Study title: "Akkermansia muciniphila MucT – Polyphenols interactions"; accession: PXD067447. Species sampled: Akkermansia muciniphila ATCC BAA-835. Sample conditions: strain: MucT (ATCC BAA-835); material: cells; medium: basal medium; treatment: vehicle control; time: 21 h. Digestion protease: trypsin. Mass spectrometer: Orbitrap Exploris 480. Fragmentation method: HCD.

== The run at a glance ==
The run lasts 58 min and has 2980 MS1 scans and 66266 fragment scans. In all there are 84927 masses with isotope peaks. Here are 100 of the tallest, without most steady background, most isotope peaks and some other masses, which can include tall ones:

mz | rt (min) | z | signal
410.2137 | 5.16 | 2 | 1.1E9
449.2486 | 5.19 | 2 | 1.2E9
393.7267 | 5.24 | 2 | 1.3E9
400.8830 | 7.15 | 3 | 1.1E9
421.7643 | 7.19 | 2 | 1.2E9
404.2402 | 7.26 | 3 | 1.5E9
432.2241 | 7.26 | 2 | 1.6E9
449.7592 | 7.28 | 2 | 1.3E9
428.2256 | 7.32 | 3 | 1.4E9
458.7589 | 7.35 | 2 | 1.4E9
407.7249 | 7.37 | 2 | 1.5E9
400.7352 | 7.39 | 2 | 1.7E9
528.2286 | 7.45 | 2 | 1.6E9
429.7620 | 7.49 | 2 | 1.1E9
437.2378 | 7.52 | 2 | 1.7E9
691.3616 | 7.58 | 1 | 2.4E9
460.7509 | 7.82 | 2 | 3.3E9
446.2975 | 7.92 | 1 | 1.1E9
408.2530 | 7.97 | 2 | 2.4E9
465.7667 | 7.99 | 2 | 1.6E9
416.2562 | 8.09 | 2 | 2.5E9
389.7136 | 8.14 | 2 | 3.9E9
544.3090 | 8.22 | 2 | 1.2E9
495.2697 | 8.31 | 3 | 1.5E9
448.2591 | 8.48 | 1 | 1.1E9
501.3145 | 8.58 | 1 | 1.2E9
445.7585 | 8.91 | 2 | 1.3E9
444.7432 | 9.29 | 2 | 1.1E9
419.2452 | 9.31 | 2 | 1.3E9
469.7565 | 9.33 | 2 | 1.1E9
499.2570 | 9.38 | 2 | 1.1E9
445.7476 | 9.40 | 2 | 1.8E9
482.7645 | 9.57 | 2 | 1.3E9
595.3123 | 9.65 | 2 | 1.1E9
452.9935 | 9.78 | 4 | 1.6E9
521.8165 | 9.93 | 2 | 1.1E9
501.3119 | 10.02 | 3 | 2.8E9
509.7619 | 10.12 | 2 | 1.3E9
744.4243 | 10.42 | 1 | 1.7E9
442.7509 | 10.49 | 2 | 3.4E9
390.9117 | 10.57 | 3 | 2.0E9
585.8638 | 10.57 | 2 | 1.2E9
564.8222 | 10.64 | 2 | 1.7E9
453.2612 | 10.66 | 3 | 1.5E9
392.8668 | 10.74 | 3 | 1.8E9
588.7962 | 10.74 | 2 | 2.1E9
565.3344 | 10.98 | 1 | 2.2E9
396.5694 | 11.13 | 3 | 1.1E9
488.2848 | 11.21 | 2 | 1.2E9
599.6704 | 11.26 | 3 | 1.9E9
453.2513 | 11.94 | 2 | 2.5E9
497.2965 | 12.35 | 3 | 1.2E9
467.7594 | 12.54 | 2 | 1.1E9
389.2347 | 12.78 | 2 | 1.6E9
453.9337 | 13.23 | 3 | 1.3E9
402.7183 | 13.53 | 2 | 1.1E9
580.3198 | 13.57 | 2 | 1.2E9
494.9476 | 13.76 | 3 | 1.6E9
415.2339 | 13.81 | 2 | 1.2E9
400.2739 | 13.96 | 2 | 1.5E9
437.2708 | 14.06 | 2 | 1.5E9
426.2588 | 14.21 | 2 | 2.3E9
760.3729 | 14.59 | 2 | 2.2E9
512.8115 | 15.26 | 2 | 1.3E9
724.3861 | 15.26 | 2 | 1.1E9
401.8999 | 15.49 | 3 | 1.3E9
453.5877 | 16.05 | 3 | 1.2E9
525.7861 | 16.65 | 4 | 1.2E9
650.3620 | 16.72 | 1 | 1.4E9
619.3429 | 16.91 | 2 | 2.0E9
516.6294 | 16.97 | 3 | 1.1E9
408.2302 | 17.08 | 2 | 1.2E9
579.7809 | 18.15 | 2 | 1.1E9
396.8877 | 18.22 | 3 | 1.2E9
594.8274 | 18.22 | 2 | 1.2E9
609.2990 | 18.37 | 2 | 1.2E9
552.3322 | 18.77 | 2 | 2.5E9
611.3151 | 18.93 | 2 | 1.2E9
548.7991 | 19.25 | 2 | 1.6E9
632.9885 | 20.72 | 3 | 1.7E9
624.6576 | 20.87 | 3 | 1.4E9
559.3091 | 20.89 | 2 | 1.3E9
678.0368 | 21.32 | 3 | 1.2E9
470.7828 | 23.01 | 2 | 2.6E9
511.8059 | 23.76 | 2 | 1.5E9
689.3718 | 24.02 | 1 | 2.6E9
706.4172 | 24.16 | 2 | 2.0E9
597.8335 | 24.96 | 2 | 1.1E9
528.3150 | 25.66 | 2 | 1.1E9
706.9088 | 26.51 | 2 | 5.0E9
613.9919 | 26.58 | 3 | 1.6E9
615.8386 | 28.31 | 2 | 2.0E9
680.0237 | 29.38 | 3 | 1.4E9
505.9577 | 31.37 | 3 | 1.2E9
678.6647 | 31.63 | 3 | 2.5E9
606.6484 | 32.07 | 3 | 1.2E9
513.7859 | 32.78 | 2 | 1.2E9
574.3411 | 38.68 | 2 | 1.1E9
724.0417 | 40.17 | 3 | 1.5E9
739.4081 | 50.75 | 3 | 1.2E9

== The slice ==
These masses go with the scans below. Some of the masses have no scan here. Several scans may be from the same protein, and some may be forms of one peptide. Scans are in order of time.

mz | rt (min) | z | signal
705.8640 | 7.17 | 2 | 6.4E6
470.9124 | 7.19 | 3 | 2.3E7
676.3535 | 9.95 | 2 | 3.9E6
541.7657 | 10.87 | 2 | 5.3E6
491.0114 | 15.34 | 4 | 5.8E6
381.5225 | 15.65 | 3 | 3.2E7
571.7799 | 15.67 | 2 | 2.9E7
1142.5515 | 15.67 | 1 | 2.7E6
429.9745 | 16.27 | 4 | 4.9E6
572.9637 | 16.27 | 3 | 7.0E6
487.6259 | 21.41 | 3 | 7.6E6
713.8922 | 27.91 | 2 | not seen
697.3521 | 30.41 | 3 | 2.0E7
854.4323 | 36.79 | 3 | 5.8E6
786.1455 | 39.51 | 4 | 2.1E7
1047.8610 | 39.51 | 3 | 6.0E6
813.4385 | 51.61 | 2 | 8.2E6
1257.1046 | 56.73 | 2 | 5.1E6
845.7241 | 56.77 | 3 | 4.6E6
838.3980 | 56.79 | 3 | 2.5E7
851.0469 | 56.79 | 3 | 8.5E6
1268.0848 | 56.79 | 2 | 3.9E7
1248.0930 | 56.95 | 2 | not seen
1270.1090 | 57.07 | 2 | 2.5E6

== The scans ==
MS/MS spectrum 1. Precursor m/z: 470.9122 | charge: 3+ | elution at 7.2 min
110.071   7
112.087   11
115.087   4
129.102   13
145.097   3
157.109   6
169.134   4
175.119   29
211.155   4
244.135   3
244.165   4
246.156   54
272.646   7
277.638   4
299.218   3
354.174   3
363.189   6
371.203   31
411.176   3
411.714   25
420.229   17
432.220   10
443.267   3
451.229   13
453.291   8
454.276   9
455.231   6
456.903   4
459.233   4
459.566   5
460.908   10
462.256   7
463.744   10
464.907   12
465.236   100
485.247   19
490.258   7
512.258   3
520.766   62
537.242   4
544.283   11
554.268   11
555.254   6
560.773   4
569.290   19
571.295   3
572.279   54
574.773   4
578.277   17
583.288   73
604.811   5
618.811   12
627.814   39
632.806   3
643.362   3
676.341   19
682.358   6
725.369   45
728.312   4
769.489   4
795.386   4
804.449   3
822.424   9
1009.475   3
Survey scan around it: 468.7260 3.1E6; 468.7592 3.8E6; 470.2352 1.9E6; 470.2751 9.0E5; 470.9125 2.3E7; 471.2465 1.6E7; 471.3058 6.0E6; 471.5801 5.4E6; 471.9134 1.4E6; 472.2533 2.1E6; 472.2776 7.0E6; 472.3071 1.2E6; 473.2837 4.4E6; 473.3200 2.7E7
Peptide: RVDNSPPGRGEAR - 0.99
Protein: Uncharacterized protein (Amuc_1579, B2ULL2)
Peak annotations:
112.087 → imm. R-17
157.109 → y1-18
175.119 → y1
246.156 → y2
277.638 → b5-18^2
354.174 → b3-17
363.189 → y7-17^2
371.203 → b3
411.714 → y8-17^2
420.229 → y8^2
432.220 → y4
455.231 → y9-17^2
463.744 → y9^2
464.907 → p-18^3
465.236 → p-17^3
485.247 → b4
490.258 → b9^2
520.766 → y10^2
544.283 → a5
554.268 → b5-18
555.254 → b5-17
571.295 → y5-17
572.279 → b5
574.773 → b11-17^2
578.277 → y11^2
583.288 → b11^2
618.811 → b12^2
627.814 → y12^2
725.369 → y7-17
822.424 → y8-17

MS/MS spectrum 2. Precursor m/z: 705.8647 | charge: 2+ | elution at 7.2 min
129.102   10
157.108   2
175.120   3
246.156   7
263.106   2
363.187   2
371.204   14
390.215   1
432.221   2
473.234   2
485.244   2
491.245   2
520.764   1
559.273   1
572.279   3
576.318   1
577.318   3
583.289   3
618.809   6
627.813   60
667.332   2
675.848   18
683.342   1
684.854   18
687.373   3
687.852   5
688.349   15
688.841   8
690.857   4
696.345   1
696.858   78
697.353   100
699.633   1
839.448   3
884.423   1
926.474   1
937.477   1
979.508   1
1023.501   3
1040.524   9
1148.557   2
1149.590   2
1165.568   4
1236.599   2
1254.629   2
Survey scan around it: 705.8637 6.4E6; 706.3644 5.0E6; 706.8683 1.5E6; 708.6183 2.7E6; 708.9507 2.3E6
The same neutral mass as scan 1, in a different charge state and at about the same time. Shared peaks include scan 1's b5, b11^2, b12^2, y1, y2, y4, y10^2 and y12^2.
Peptide: RVDNSPPGRGEAR - 0.99
Protein: Uncharacterized protein (Amuc_1579, B2ULL2)
Peak annotations:
157.108 → y1-18
175.120 → y1
246.156 → y2
363.187 → y7-17^2
371.204 → b3
432.221 → y4
485.244 → b4
520.764 → y10^2
572.279 → b5
583.289 → b11^2
618.809 → b12^2
627.813 → y12^2
696.858 → p-18^2
697.353 → p-17^2
839.448 → y8
926.474 → y9
979.508 → b9
1023.501 → y10-17
1040.524 → y10
1165.568 → b11
1236.599 → b12
1254.629 → y12

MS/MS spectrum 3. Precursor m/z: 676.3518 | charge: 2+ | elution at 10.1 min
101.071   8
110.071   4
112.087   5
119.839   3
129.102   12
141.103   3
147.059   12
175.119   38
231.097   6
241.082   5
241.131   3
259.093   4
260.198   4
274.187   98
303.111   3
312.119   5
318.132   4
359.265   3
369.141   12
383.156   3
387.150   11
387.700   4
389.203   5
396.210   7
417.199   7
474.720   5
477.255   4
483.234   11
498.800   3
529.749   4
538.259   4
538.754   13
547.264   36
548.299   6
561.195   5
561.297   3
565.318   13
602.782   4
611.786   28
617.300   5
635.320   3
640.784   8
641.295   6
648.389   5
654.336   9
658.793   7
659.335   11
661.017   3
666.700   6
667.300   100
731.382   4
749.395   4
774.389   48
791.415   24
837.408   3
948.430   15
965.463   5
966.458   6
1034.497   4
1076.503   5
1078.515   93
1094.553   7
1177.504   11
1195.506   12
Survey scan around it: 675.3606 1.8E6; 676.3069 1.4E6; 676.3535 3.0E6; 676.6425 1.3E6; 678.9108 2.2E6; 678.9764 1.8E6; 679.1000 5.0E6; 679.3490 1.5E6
Peptide: TRKEFETADVR - 0.99
Protein: Uncharacterized protein (Amuc_1579, B2ULL2)
Peak annotations:
112.087 → imm. R-17
175.119 → y1
231.097 → internal ET
241.131 → b2-17
274.187 → y2
387.700 → b6-17^2
396.210 → b6^2
474.720 → y8-18^2
561.297 → y5
774.389 → b6-17
791.415 → b6
837.408 → y7
948.430 → y8-18
966.458 → y8
1078.515 → b9
1094.553 → y9

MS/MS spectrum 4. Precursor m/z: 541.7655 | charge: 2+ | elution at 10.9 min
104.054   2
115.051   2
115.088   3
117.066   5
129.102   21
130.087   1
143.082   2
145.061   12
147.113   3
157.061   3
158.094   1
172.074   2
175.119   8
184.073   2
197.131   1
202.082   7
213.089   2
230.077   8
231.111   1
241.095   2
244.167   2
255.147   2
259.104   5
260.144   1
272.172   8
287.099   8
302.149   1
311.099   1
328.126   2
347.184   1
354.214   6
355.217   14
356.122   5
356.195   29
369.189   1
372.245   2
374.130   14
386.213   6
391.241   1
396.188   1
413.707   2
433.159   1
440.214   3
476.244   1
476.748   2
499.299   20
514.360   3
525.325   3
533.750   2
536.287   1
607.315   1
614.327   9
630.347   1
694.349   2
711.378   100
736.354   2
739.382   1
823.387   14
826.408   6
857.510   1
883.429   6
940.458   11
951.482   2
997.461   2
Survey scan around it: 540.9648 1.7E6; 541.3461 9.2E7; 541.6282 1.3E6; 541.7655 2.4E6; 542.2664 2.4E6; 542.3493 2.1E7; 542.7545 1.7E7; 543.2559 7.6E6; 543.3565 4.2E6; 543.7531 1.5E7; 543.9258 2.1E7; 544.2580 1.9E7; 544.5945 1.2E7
Peptide: MKSESEMLK - 0.90
Protein: DNA-directed RNA polymerase subunit alpha (rpoA, B2UL53)
Peak annotations:
104.054 → imm. M
129.102 → y1-18
130.087 → y1-17
147.113 → y1
260.144 → b2
391.241 → y3
476.244 → y8^2
476.748 → y8^2 iso1
607.315 → y5
736.354 → y6
823.387 → y7
951.482 → y8

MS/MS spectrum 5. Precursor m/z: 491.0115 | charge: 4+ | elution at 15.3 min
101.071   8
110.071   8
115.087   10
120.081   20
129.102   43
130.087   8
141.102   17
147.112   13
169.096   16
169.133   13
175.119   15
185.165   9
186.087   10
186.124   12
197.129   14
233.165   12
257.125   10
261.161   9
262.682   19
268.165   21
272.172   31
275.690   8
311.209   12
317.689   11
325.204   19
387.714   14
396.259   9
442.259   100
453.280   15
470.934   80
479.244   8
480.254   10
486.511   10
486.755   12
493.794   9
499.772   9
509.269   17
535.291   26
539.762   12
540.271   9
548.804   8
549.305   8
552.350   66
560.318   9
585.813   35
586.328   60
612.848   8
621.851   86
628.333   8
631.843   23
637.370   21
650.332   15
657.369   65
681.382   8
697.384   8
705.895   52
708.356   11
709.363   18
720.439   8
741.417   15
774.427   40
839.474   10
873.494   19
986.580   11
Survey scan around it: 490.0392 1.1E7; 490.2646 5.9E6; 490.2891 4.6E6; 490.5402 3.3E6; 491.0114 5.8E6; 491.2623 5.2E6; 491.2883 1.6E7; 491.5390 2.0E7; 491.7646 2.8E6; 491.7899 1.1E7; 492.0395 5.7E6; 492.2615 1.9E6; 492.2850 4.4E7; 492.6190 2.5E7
Peptide: TRKEFETADVRGGLPER - 0.90
Protein: Uncharacterized protein (Amuc_1579, B2ULL2)
Peak annotations:
120.081 → imm. F
175.119 → y1
442.259 → y8^2
486.511 → p-18^4
486.755 → p-17^4
499.772 → y9^2
535.291 → y10^2
539.762 → b9^2
585.813 → y11^2
628.333 → y6
650.332 → y12^2
Further peaks fit a co-eluting peptide: VGKPVAPAAGQLVHKGSFAK [z=4] - y1 147.112, y5 509.269, b6 552.350, y6 637.370, b8 720.439, y7 774.427, y8 873.494, y9 986.580

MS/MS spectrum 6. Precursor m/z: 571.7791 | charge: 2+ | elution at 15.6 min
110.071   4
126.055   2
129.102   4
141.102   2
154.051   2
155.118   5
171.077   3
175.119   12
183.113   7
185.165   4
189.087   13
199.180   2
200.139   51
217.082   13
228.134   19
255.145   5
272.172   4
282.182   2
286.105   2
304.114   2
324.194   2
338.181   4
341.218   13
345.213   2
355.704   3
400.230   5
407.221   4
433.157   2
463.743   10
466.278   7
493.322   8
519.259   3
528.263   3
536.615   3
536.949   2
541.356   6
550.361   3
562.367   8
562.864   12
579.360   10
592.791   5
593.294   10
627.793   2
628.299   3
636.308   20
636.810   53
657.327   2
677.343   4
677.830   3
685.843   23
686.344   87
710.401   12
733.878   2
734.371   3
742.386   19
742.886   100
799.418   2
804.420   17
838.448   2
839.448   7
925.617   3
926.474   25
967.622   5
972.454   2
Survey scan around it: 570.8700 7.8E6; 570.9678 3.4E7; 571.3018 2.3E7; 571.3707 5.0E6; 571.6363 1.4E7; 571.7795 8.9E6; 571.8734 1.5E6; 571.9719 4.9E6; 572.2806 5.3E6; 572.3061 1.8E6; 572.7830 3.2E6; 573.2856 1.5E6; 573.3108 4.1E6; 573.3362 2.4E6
Peptide: SESEMLKYR - 0.99
Protein: DNA-directed RNA polymerase subunit alpha (rpoA, B2UL53)
Peak annotations:
175.119 → y1
189.087 → a2
217.082 → b2
286.105 → b3-18
304.114 → b3
338.181 → y2
355.704 → y5^2
433.157 → b4
463.743 → y7^2
466.278 → y3
519.259 → y8-18^2
528.263 → y8^2
579.360 → y4
710.401 → y5
839.448 → y6
926.474 → y7

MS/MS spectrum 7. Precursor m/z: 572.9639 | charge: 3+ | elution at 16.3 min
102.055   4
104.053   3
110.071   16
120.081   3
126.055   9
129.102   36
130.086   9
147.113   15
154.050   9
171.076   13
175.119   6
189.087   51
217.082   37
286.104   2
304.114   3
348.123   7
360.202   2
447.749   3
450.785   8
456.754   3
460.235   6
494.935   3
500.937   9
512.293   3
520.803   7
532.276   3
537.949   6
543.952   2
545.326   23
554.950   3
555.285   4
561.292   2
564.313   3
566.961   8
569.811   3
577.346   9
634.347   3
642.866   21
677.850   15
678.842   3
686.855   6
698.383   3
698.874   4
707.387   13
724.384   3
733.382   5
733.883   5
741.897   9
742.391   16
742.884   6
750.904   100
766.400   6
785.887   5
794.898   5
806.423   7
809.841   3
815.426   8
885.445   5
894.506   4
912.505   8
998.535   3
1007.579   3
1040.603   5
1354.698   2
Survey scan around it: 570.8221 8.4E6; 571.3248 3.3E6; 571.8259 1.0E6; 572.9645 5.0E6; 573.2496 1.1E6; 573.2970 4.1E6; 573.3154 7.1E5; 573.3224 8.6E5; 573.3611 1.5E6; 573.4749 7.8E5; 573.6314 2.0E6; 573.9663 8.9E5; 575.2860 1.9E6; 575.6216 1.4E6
Relative to scan 6, this peptide measures about 574.33 Da heavier. Recurring here: scan 6's b2 and b3. Shifted by that mass, divided by the ion's charge: that scan's y2 to 912.505 (y7 here), y3 to 1040.603 (y8 here), y5^2 to 642.866 (y10^2 here), y7^2 to 750.904 (y12^2 here), y8^2 to 815.426 (y13^2 here).
Peptide: SESEMLKYRNFGKK - 0.99
Protein: DNA-directed RNA polymerase subunit alpha (rpoA, B2UL53)
Peak annotations:
102.055 → imm. E
104.053 → imm. M
120.081 → imm. F
129.102 → y1-18
130.086 → y1-17
147.113 → y1
189.087 → a2
217.082 → b2
286.104 → b3-18
304.114 → b3
348.123 → internal SEM
456.754 → y7^2
500.937 → y12^3
512.293 → y8-17^2
520.803 → y8^2
543.952 → y13^3
566.961 → p-18^3
577.346 → y9^2
634.347 → y10-17^2
642.866 → y10^2
698.383 → y11-18^2
698.874 → y11-17^2
707.387 → y11^2
741.897 → y12-18^2
742.391 → y12-17^2
750.904 → y12^2
785.887 → b13^2
806.423 → y13-18^2
815.426 → y13^2
912.505 → y7
1040.603 → y8

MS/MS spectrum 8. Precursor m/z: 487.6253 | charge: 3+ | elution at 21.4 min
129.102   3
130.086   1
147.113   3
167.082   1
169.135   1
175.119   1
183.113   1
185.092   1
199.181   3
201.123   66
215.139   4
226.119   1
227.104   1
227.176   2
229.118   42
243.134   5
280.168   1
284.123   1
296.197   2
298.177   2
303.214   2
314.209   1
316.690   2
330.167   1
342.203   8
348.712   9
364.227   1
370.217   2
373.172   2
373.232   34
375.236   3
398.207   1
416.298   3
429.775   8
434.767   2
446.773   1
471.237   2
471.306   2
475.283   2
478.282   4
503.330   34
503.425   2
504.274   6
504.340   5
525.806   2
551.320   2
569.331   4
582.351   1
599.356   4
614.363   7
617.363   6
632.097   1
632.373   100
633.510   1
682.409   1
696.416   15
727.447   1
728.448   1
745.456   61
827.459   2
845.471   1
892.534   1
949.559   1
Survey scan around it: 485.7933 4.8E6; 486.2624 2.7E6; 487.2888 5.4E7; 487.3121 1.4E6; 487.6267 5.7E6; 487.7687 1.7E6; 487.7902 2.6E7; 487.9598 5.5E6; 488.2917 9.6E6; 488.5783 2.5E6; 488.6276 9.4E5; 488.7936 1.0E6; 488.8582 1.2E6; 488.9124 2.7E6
Peptide: PSLLTGPVPQAKPR - 0.90
Protein: DNA-directed RNA polymerase subunit alpha (rpoA, B2UL53)
Peak annotations:
167.082 → b2-18
175.119 → y1
185.092 → b2
280.168 → b3-18
298.177 → b3
348.712 → y6^2
446.773 → y8^2
471.306 → y4
475.283 → y9^2
525.806 → y10^2
551.320 → b6-18
569.331 → b6
582.351 → y11^2
682.409 → y13^2
696.416 → y6
892.534 → y8
949.559 → y9

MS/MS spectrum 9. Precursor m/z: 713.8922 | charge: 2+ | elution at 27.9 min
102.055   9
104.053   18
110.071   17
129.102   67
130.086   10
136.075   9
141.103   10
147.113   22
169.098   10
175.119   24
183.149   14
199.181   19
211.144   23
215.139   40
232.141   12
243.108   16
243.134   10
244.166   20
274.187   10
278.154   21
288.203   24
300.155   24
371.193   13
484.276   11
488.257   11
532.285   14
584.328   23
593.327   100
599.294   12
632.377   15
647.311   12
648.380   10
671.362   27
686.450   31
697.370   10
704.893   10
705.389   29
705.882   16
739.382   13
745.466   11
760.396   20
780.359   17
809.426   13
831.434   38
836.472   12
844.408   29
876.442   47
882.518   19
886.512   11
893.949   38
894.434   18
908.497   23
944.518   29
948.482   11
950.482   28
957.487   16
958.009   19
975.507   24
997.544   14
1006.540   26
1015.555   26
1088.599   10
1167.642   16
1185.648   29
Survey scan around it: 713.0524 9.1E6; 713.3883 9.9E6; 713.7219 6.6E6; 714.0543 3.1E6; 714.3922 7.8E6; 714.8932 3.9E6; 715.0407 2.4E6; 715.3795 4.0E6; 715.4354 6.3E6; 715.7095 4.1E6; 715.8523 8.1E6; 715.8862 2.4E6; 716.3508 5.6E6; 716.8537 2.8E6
Peptide: MKGLDHLLSAVSR - 0.90
Protein: Squalene/phytoene synthase (Amuc_0365, B2UMZ8)
Peak annotations:
104.053 → imm. M
110.071 → imm. H
175.119 → y1
584.328 → y11^2
632.377 → y6
648.380 → y12^2
704.893 → p-18^2
705.389 → p-17^2
745.466 → y7
882.518 → y8
908.497 → b8
997.544 → y9
1167.642 → y11
Further peaks fit a co-eluting peptide: IGELALALDGKDGR [z=2] - y2 232.141, b3 300.155, b5 484.276, y5 532.285, y6 647.311, y7 760.396, y8 831.434, y9 944.518, y10 1015.555

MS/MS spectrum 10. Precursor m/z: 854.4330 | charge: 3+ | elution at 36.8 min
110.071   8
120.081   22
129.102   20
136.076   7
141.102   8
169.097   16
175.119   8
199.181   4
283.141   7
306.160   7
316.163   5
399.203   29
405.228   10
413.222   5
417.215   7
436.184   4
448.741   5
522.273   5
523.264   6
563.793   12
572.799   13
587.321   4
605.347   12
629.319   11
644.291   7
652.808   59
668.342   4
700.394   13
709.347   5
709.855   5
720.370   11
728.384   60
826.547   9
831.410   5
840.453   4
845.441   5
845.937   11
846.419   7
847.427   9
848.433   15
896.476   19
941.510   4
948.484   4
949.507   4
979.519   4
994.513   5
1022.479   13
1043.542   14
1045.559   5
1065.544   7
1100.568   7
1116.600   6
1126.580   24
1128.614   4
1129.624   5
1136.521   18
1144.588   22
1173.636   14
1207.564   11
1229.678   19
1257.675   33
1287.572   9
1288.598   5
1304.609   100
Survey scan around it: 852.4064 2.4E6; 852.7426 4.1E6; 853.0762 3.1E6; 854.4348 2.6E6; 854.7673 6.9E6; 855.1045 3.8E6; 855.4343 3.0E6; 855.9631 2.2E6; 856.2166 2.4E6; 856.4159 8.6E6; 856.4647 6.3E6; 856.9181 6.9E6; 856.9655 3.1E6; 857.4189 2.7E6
Peptide: unidentified

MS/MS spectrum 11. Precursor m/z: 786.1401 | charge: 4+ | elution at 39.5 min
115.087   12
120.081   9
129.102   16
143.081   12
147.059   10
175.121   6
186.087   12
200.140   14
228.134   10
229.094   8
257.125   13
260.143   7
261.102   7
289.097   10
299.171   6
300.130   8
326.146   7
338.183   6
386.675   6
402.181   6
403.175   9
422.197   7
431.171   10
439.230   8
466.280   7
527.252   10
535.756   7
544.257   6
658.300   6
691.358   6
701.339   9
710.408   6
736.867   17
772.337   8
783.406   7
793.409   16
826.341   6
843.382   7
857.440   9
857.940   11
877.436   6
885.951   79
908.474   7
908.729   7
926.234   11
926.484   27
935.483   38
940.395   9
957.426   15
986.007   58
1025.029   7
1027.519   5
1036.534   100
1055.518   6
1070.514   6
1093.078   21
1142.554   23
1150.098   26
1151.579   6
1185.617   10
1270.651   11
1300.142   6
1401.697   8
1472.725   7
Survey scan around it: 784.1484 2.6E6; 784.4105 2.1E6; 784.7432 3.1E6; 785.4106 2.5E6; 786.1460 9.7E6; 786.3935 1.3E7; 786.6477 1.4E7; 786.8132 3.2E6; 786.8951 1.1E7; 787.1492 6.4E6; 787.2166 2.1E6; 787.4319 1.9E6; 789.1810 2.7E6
Against scan 6, the neutral mass is about 1998.99 Da heavier. Shared peaks include that scan's y1, y2, y3, y5 and y7.
Peptide: AANC[+71.0371]LNNANITTVGQLAMKSESEMLKYR - 0.90
Protein: DNA-directed RNA polymerase subunit alpha (rpoA, B2UL53)
Peak annotations:
115.087 → a2
143.081 → b2
175.121 → y1
186.087 → internal AN
200.140 → internal LN-28
228.134 → internal LN
229.094 → internal NN
257.125 → b3
260.143 → internal MK
261.102 → internal NC[+71.0371]-28
289.097 → internal NC[+71.0371]
299.171 → internal ANI
300.130 → internal NNA
338.183 → y2
402.181 → internal NC[+71.0371]L
403.175 → a4
431.171 → b4
466.280 → y3
544.257 → b5
658.300 → b6
691.358 → y18^3
710.408 → y5
736.867 → y12^2
772.337 → b7
793.409 → y13^2
843.382 → b8
857.440 → y14^2
857.940 → y14^2 iso1
877.436 → y15-17^2
885.951 → y15^2
908.474 → y7-18
926.484 → y7
935.483 → y16^2
940.395 → b9-17
957.426 → b9
986.007 → y17^2
1027.519 → y18-18^2
1036.534 → y18^2
1055.518 → y8
1070.514 → b10
1093.078 → y19^2
1142.554 → y9
1150.098 → y20^2
1185.617 → y21^2
1270.651 → y10
1401.697 → y11
1472.725 → y12

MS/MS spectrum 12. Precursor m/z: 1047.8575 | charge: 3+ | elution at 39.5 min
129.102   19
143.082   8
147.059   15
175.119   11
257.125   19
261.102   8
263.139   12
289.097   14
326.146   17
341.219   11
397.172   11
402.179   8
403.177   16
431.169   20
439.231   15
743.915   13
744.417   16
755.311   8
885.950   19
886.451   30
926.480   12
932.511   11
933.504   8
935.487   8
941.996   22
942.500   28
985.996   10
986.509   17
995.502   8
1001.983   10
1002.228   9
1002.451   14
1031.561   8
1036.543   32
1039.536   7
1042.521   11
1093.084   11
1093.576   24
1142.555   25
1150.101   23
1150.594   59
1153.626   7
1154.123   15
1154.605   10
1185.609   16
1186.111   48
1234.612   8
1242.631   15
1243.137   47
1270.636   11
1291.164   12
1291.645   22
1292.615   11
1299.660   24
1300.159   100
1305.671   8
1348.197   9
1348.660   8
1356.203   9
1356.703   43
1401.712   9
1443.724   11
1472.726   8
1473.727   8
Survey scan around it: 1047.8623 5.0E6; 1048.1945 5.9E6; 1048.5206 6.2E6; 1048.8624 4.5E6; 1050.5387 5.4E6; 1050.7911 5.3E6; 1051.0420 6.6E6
Same neutral mass as scan 11, in a different charge state and at about the same time. The peaks in common include scan 11's y12, y15^2, y16^2, y17^2, y18^2, y19^2, y20^2 and y21^2.
Peptide: AANC[+71.0371]LNNANITTVGQLAMKSESEMLKYR - 0.90
Protein: DNA-directed RNA polymerase subunit alpha (rpoA, B2UL53)
Peak annotations:
143.082 → b2
175.119 → y1
257.125 → b3
402.179 → internal NC[+71.0371]L
403.177 → a4
431.169 → b4
755.311 → b7-17
885.950 → y15^2
886.451 → y15^2 iso1
926.480 → y7
935.487 → y16^2
985.996 → y17^2
1036.543 → y18^2
1093.084 → y19^2
1093.576 → y19^2 iso1
1142.555 → y9
1150.101 → y20^2
1150.594 → y20^2 iso1
1185.609 → y21^2
1242.631 → y22^2
1270.636 → y10
1291.164 → y23-17^2
1299.660 → y23^2
1356.203 → y24^2
1401.712 → y11
1472.726 → y12
1473.727 → y12 iso1

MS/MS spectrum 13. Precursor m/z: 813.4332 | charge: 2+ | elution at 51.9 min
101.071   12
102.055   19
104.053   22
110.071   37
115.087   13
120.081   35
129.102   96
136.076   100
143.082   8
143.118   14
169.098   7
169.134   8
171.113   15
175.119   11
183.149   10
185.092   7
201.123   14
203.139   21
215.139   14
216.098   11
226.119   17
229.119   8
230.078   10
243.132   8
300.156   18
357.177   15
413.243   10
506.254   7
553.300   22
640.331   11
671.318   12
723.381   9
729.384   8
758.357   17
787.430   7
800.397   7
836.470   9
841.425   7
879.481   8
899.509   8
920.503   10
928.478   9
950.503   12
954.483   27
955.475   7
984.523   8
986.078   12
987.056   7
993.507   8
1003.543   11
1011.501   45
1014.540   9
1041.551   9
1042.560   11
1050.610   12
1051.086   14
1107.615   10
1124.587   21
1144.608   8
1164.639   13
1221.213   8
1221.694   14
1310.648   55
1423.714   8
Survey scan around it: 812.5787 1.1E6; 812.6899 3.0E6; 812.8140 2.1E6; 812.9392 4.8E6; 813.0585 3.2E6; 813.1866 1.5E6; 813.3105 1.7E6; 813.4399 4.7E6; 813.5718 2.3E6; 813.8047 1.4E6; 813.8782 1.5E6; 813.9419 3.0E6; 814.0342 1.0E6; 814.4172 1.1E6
Peptide: LGLEEESPVGLADLIA - 0.99
Protein: DNA-directed RNA polymerase subunit alpha (rpoA, B2UL53)
Peak annotations:
102.055 → imm. E
143.118 → a2
171.113 → b2
203.139 → y2
300.156 → internal GLE
357.177 → internal GLAD
413.243 → b4
553.300 → internal PVGLAD
671.318 → b6
758.357 → b7
954.483 → b9
1011.501 → b10
1124.587 → b11
1310.648 → b13

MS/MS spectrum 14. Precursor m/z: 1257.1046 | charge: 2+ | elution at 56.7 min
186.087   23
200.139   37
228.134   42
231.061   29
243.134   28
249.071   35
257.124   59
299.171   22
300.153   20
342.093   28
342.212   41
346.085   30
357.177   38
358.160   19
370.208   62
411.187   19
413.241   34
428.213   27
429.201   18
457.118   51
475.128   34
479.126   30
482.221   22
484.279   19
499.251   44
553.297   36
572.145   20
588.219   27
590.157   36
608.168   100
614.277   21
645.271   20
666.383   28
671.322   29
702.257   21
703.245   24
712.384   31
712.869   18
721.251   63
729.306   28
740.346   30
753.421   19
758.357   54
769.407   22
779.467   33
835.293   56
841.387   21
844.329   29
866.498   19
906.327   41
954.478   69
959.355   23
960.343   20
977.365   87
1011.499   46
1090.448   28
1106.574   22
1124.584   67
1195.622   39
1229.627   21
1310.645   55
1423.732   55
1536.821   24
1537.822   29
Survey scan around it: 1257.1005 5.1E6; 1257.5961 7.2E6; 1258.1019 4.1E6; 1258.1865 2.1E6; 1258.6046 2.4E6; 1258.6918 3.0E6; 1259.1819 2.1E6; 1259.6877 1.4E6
Compared with scan 13, this peptide measures about 887.34 Da heavier. Recurring here: that scan's b4, b6, b7, b9, b10, b11 and b13.
Peptide: LGLEEESPVGLADLIAANIEDDDD - 0.90
Protein: DNA-directed RNA polymerase subunit alpha (rpoA, B2UL53)
Peak annotations:
186.087 → internal AN
200.139 → internal NI-28
228.134 → internal NI
231.061 → y2-18
243.134 → internal LE
249.071 → y2
257.124 → internal AAN
299.171 → internal ANI
300.153 → internal GLE
346.085 → y3-18
357.177 → internal NIE
358.160 → internal IED
370.208 → internal IAAN
413.241 → b4
428.213 → internal ANIE
429.201 → internal GLEE
475.128 → internal EDDD
479.126 → y4
553.297 → internal PVGLAD
590.157 → y5-18
608.168 → y5
671.322 → b6
703.245 → y6-18
721.251 → y6
740.346 → b7-18
758.357 → b7
835.293 → y7
906.327 → y8
954.478 → b9
959.355 → y9-18
960.343 → y9-17
977.365 → y9
1011.499 → b10
1090.448 → y10
1106.574 → b11-18
1124.584 → b11
1195.622 → b12
1310.645 → b13
1423.732 → b14
1536.821 → b15
1537.822 → b15 iso1

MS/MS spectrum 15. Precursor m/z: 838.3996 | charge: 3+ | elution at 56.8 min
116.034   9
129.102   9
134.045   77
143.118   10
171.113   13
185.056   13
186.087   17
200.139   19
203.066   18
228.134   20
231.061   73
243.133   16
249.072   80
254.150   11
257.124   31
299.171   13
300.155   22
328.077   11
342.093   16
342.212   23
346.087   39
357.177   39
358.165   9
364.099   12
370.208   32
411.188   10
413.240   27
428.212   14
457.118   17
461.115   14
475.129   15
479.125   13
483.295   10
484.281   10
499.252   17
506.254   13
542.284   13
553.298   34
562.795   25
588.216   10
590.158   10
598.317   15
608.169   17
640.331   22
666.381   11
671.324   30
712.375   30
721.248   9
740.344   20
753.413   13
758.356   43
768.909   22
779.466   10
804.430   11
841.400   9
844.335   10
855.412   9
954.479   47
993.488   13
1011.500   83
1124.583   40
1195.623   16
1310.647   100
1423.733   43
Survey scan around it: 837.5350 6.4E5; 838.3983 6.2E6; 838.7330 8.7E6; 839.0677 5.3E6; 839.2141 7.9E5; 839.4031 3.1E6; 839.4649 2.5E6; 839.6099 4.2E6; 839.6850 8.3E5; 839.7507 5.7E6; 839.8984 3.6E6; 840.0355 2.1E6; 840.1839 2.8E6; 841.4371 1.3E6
The same neutral mass as scan 14, at another charge and at about the same time. The peaks in common include scan 14's b11, b12, b13, b14, y2, y4, y5 and y6.
Peptide: LGLEEESPVGLADLIAANIEDDDD - 0.99
Protein: DNA-directed RNA polymerase subunit alpha (rpoA, B2UL53)
Peak annotations:
116.034 → y1-18
134.045 → y1
143.118 → a2
171.113 → b2
186.087 → internal AN
200.139 → internal NI-28
228.134 → internal NI
231.061 → y2-18
243.133 → internal LE
249.072 → y2
254.150 → internal PVG
257.124 → internal AAN
299.171 → internal ANI
300.155 → internal GLE
346.087 → y3-18
357.177 → internal NIE
364.099 → y3
370.208 → internal IAAN
413.240 → b4
428.212 → internal ANIE
461.115 → y4-18
475.129 → internal EDDD
479.125 → y4
542.284 → b5
553.298 → internal PVGLAD
590.158 → y5-18
608.169 → y5
671.324 → b6
721.248 → y6
740.344 → b7-18
758.356 → b7
855.412 → b8
954.479 → b9
993.488 → b10-18
1011.500 → b10
1124.583 → b11
1195.623 → b12
1310.647 → b13
1423.733 → b14

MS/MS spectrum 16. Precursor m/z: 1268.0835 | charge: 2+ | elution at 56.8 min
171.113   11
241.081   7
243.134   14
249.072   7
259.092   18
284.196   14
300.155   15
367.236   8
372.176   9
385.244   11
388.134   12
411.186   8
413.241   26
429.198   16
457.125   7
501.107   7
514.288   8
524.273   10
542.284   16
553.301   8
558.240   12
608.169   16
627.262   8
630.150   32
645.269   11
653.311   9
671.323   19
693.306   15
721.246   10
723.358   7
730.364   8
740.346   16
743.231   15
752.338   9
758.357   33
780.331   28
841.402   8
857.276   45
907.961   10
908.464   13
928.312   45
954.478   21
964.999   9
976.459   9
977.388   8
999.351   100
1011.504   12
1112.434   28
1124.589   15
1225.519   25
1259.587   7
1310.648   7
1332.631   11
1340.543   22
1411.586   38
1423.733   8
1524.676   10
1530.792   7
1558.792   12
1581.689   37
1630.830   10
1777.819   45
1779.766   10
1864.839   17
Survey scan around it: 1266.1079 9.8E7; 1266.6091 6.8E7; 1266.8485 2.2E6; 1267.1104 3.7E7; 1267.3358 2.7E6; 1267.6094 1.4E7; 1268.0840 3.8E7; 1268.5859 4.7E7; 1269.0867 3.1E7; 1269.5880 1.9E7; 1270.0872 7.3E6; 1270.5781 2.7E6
Peptide: not identified

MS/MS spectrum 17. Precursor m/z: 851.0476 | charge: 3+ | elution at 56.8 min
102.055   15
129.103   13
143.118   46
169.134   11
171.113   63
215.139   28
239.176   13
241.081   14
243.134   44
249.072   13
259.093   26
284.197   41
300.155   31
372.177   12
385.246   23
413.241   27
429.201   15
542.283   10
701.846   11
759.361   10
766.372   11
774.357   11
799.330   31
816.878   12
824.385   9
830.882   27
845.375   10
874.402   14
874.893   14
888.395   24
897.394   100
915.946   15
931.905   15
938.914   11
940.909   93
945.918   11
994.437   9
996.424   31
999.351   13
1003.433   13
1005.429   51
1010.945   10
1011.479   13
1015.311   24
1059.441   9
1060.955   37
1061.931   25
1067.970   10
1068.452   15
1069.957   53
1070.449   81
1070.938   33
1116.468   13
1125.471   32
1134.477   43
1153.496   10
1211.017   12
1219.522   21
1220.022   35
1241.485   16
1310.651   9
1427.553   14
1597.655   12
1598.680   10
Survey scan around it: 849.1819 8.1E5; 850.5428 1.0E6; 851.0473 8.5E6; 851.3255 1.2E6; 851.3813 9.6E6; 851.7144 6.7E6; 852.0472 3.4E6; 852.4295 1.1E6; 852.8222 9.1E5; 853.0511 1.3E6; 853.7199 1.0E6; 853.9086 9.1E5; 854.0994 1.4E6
Peptide: no reliable match

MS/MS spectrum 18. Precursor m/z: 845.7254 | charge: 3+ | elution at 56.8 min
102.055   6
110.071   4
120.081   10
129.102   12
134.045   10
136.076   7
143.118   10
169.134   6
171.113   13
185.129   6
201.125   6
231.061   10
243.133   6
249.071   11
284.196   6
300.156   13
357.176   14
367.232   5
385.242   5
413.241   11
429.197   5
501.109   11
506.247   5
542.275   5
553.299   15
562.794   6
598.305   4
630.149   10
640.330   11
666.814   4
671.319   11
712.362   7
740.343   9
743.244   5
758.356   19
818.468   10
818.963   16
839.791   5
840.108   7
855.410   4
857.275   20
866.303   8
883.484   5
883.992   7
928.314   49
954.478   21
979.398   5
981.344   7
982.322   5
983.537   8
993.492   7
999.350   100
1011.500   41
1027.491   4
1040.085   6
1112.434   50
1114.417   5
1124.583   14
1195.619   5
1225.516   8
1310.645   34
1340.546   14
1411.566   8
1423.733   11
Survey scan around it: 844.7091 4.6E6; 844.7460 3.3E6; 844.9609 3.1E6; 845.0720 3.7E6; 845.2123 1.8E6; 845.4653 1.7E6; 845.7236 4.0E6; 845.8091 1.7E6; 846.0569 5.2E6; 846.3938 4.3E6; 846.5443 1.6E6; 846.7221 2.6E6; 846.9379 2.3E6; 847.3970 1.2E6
Relative to scan 14, this peptide measures about 21.96 Da heavier. The peaks in common include scan 14's b7, b9, b10, b11, b12, b13, b14 and y2.
Peptide: LGLEEESPVGLADLIAANIEDDDD plus a sodium ion in place of a proton (+21.982 Da), site not determined - 0.90
Protein: DNA-directed RNA polymerase subunit alpha (rpoA, B2UL53)
Peak annotations:
102.055 → imm. E
134.045 → y1
143.118 → a2
171.113 → b2
185.129 → internal LA
231.061 → y2-18
243.133 → internal LE
249.071 → y2
284.196 → b3
300.156 → internal GLE
357.176 → internal NIE
367.232 → internal PVGL
385.242 → a4
413.241 → b4
429.197 → internal GLEE
501.109 → y4
553.299 → internal PVGLAD
630.149 → y5
671.319 → b6
740.343 → b7-18
758.356 → b7
855.410 → b8
857.275 → y7
928.314 → y8
954.478 → b9
981.344 → y9-18
982.322 → y9-17
993.492 → b10-18
999.350 → y9
1011.500 → b10
1112.434 → y10
1124.583 → b11
1195.619 → b12
1225.516 → y11
1310.645 → b13
1340.546 → y12
1423.733 → b14

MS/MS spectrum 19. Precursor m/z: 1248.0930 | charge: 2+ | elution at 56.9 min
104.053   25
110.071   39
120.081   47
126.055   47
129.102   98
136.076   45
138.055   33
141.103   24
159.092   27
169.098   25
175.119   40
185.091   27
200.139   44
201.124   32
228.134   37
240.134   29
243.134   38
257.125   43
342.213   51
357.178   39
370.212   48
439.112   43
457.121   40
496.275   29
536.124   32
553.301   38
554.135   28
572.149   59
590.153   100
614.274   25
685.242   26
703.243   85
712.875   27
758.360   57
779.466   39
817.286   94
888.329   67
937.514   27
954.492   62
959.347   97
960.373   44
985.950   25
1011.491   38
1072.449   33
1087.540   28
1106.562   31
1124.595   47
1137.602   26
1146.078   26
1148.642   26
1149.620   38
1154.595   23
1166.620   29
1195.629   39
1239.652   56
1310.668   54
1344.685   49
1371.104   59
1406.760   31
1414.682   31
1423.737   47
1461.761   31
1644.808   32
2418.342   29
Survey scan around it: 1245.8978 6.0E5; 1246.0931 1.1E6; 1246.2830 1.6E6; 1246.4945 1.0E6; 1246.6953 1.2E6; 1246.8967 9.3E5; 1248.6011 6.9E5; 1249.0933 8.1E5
Peptide: LGLEEESPVGLADLIAANIE[-18.0106]DDDD - 0.25 or LGLEEESPVGLADLIAANIED[-18.0106]DDD - 0.15 or LGLEEESPVGLADLIAANIEDD[-18.0106]DD - 0.15 or LGLEEESPVGLADLIAANIEDDD[-18.0106]D - 0.15
The site of the modification is ambiguous.
Protein: DNA-directed RNA polymerase subunit alpha (rpoA, B2UL53), if the peptide is right
Peak annotations, taking the likeliest candidate:
257.125 → internal AAN
357.178 → internal GLAD
370.212 → internal IAAN
457.121 → internal E[-18.0106]DDD
553.301 → internal PVGLAD
572.149 → y5-18
590.153 → y5
685.242 → y6-18
703.243 → y6
758.360 → b7
817.286 → y7
888.329 → y8
954.492 → b9
959.347 → y9
1011.491 → b10
1072.449 → y10
1106.562 → b11-18
1124.595 → b11
1195.629 → b12
1310.668 → b13
1423.737 → b14

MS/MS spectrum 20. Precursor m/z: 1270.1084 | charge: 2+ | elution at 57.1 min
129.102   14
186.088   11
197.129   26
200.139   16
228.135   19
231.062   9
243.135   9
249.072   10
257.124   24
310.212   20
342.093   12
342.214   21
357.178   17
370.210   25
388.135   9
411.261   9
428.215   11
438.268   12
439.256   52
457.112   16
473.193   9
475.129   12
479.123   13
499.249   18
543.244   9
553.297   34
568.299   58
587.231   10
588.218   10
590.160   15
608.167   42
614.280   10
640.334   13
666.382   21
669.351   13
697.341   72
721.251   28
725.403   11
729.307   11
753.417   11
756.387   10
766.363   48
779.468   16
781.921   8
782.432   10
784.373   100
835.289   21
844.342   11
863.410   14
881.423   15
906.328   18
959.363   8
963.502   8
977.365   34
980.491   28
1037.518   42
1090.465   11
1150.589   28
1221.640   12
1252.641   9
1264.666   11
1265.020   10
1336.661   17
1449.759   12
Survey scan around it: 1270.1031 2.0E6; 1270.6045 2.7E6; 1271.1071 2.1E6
Relative to scan 14, the neutral mass is about 26.01 Da heavier. The peaks in common include scan 14's y2, y4, y5, y6, y7, y8, y9 and y10. Shifted by that mass: scan 14's b4 to 439.256, b6 to 697.341, b7 to 784.373, b9 to 980.491, b10 to 1037.518.
Peptide: [+26.0157]-LGLEEESPVGLADLIAANIEDDDD - 0.90
Protein: DNA-directed RNA polymerase subunit alpha (rpoA, B2UL53)
Peak annotations:
186.088 → internal AN
197.129 → b2
200.139 → internal NI-28
228.135 → internal NI
231.062 → y2-18
243.135 → internal LE
249.072 → y2
257.124 → internal AAN
310.212 → b3
357.178 → internal NIE
370.210 → internal IAAN
388.135 → internal EEE
411.261 → a4
428.215 → internal ANIE
438.268 → internal PVGLA
439.256 → b4
475.129 → internal EDDD
479.123 → y4
553.297 → internal PVGLAD
568.299 → b5
590.160 → y5-18
608.167 → y5
697.341 → b6
721.251 → y6
766.363 → b7-18
784.373 → b7
835.289 → y7
863.410 → b8-18
881.423 → b8
906.328 → y8
959.363 → y9-18
977.365 → y9
980.491 → b9
1037.518 → b10
1090.465 → y10
1150.589 → b11
1221.640 → b12
1336.661 → b13
1449.759 → b14

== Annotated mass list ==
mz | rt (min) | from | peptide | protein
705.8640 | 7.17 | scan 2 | RVDNSPPGRGEAR | Uncharacterized protein (B2ULL2)
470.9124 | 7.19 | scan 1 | RVDNSPPGRGEAR | Uncharacterized protein (B2ULL2)
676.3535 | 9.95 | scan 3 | TRKEFETADVR | Uncharacterized protein (B2ULL2)
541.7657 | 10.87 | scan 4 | MKSESEMLK | rpoA
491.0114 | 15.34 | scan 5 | TRKEFETADVRGGLPER | Uncharacterized protein (B2ULL2)
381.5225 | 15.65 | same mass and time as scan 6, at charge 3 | SESEMLKYR | rpoA
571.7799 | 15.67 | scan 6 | SESEMLKYR | rpoA
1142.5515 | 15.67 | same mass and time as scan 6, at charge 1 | SESEMLKYR | rpoA
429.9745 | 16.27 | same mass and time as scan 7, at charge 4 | SESEMLKYRNFGKK | rpoA
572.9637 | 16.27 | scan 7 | SESEMLKYRNFGKK | rpoA
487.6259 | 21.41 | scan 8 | PSLLTGPVPQAKPR | rpoA
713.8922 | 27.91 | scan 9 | MKGLDHLLSAVSR | Squalene/phytoene synthase (B2UMZ8)
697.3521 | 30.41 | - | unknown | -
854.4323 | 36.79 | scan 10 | unknown | -
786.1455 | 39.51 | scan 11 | AANC[+71.0371]LNNANITTVGQLAMKSESEMLKYR | rpoA
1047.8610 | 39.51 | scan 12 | AANC[+71.0371]LNNANITTVGQLAMKSESEMLKYR | rpoA
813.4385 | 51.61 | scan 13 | LGLEEESPVGLADLIA | rpoA
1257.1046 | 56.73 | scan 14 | LGLEEESPVGLADLIAANIEDDDD | rpoA
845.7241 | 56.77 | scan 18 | LGLEEESPVGLADLIAANIEDDDD with a sodium ion in place of a proton (+21.982 Da); the site is not settled | rpoA
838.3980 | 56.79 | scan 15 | LGLEEESPVGLADLIAANIEDDDD | rpoA
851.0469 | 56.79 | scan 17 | unknown | -
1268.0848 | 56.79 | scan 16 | unknown | -
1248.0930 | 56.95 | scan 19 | LGLEEESPVGLADLIAANIE[-18.0106]DDDD (only a guess) | rpoA, if the peptide is right
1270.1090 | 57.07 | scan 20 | [+26.0157]-LGLEEESPVGLADLIAANIEDDDD | rpoA

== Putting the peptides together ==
- Scans 1, 2, 3 and 5: 3 peptides of Uncharacterized protein (Amuc_1579, B2ULL2). These scans cover residues 131-147 and 258-270 of its 286 residues.
- Scans 4, 6, 7, 8, 11, 12, 13, 14, 15, 18 and 20: 7 peptides of DNA-directed RNA polymerase subunit alpha (rpoA, B2UL53). These scans cover residues 283-315 and 337-374 of its 374 residues. Scan 19 may belong here too.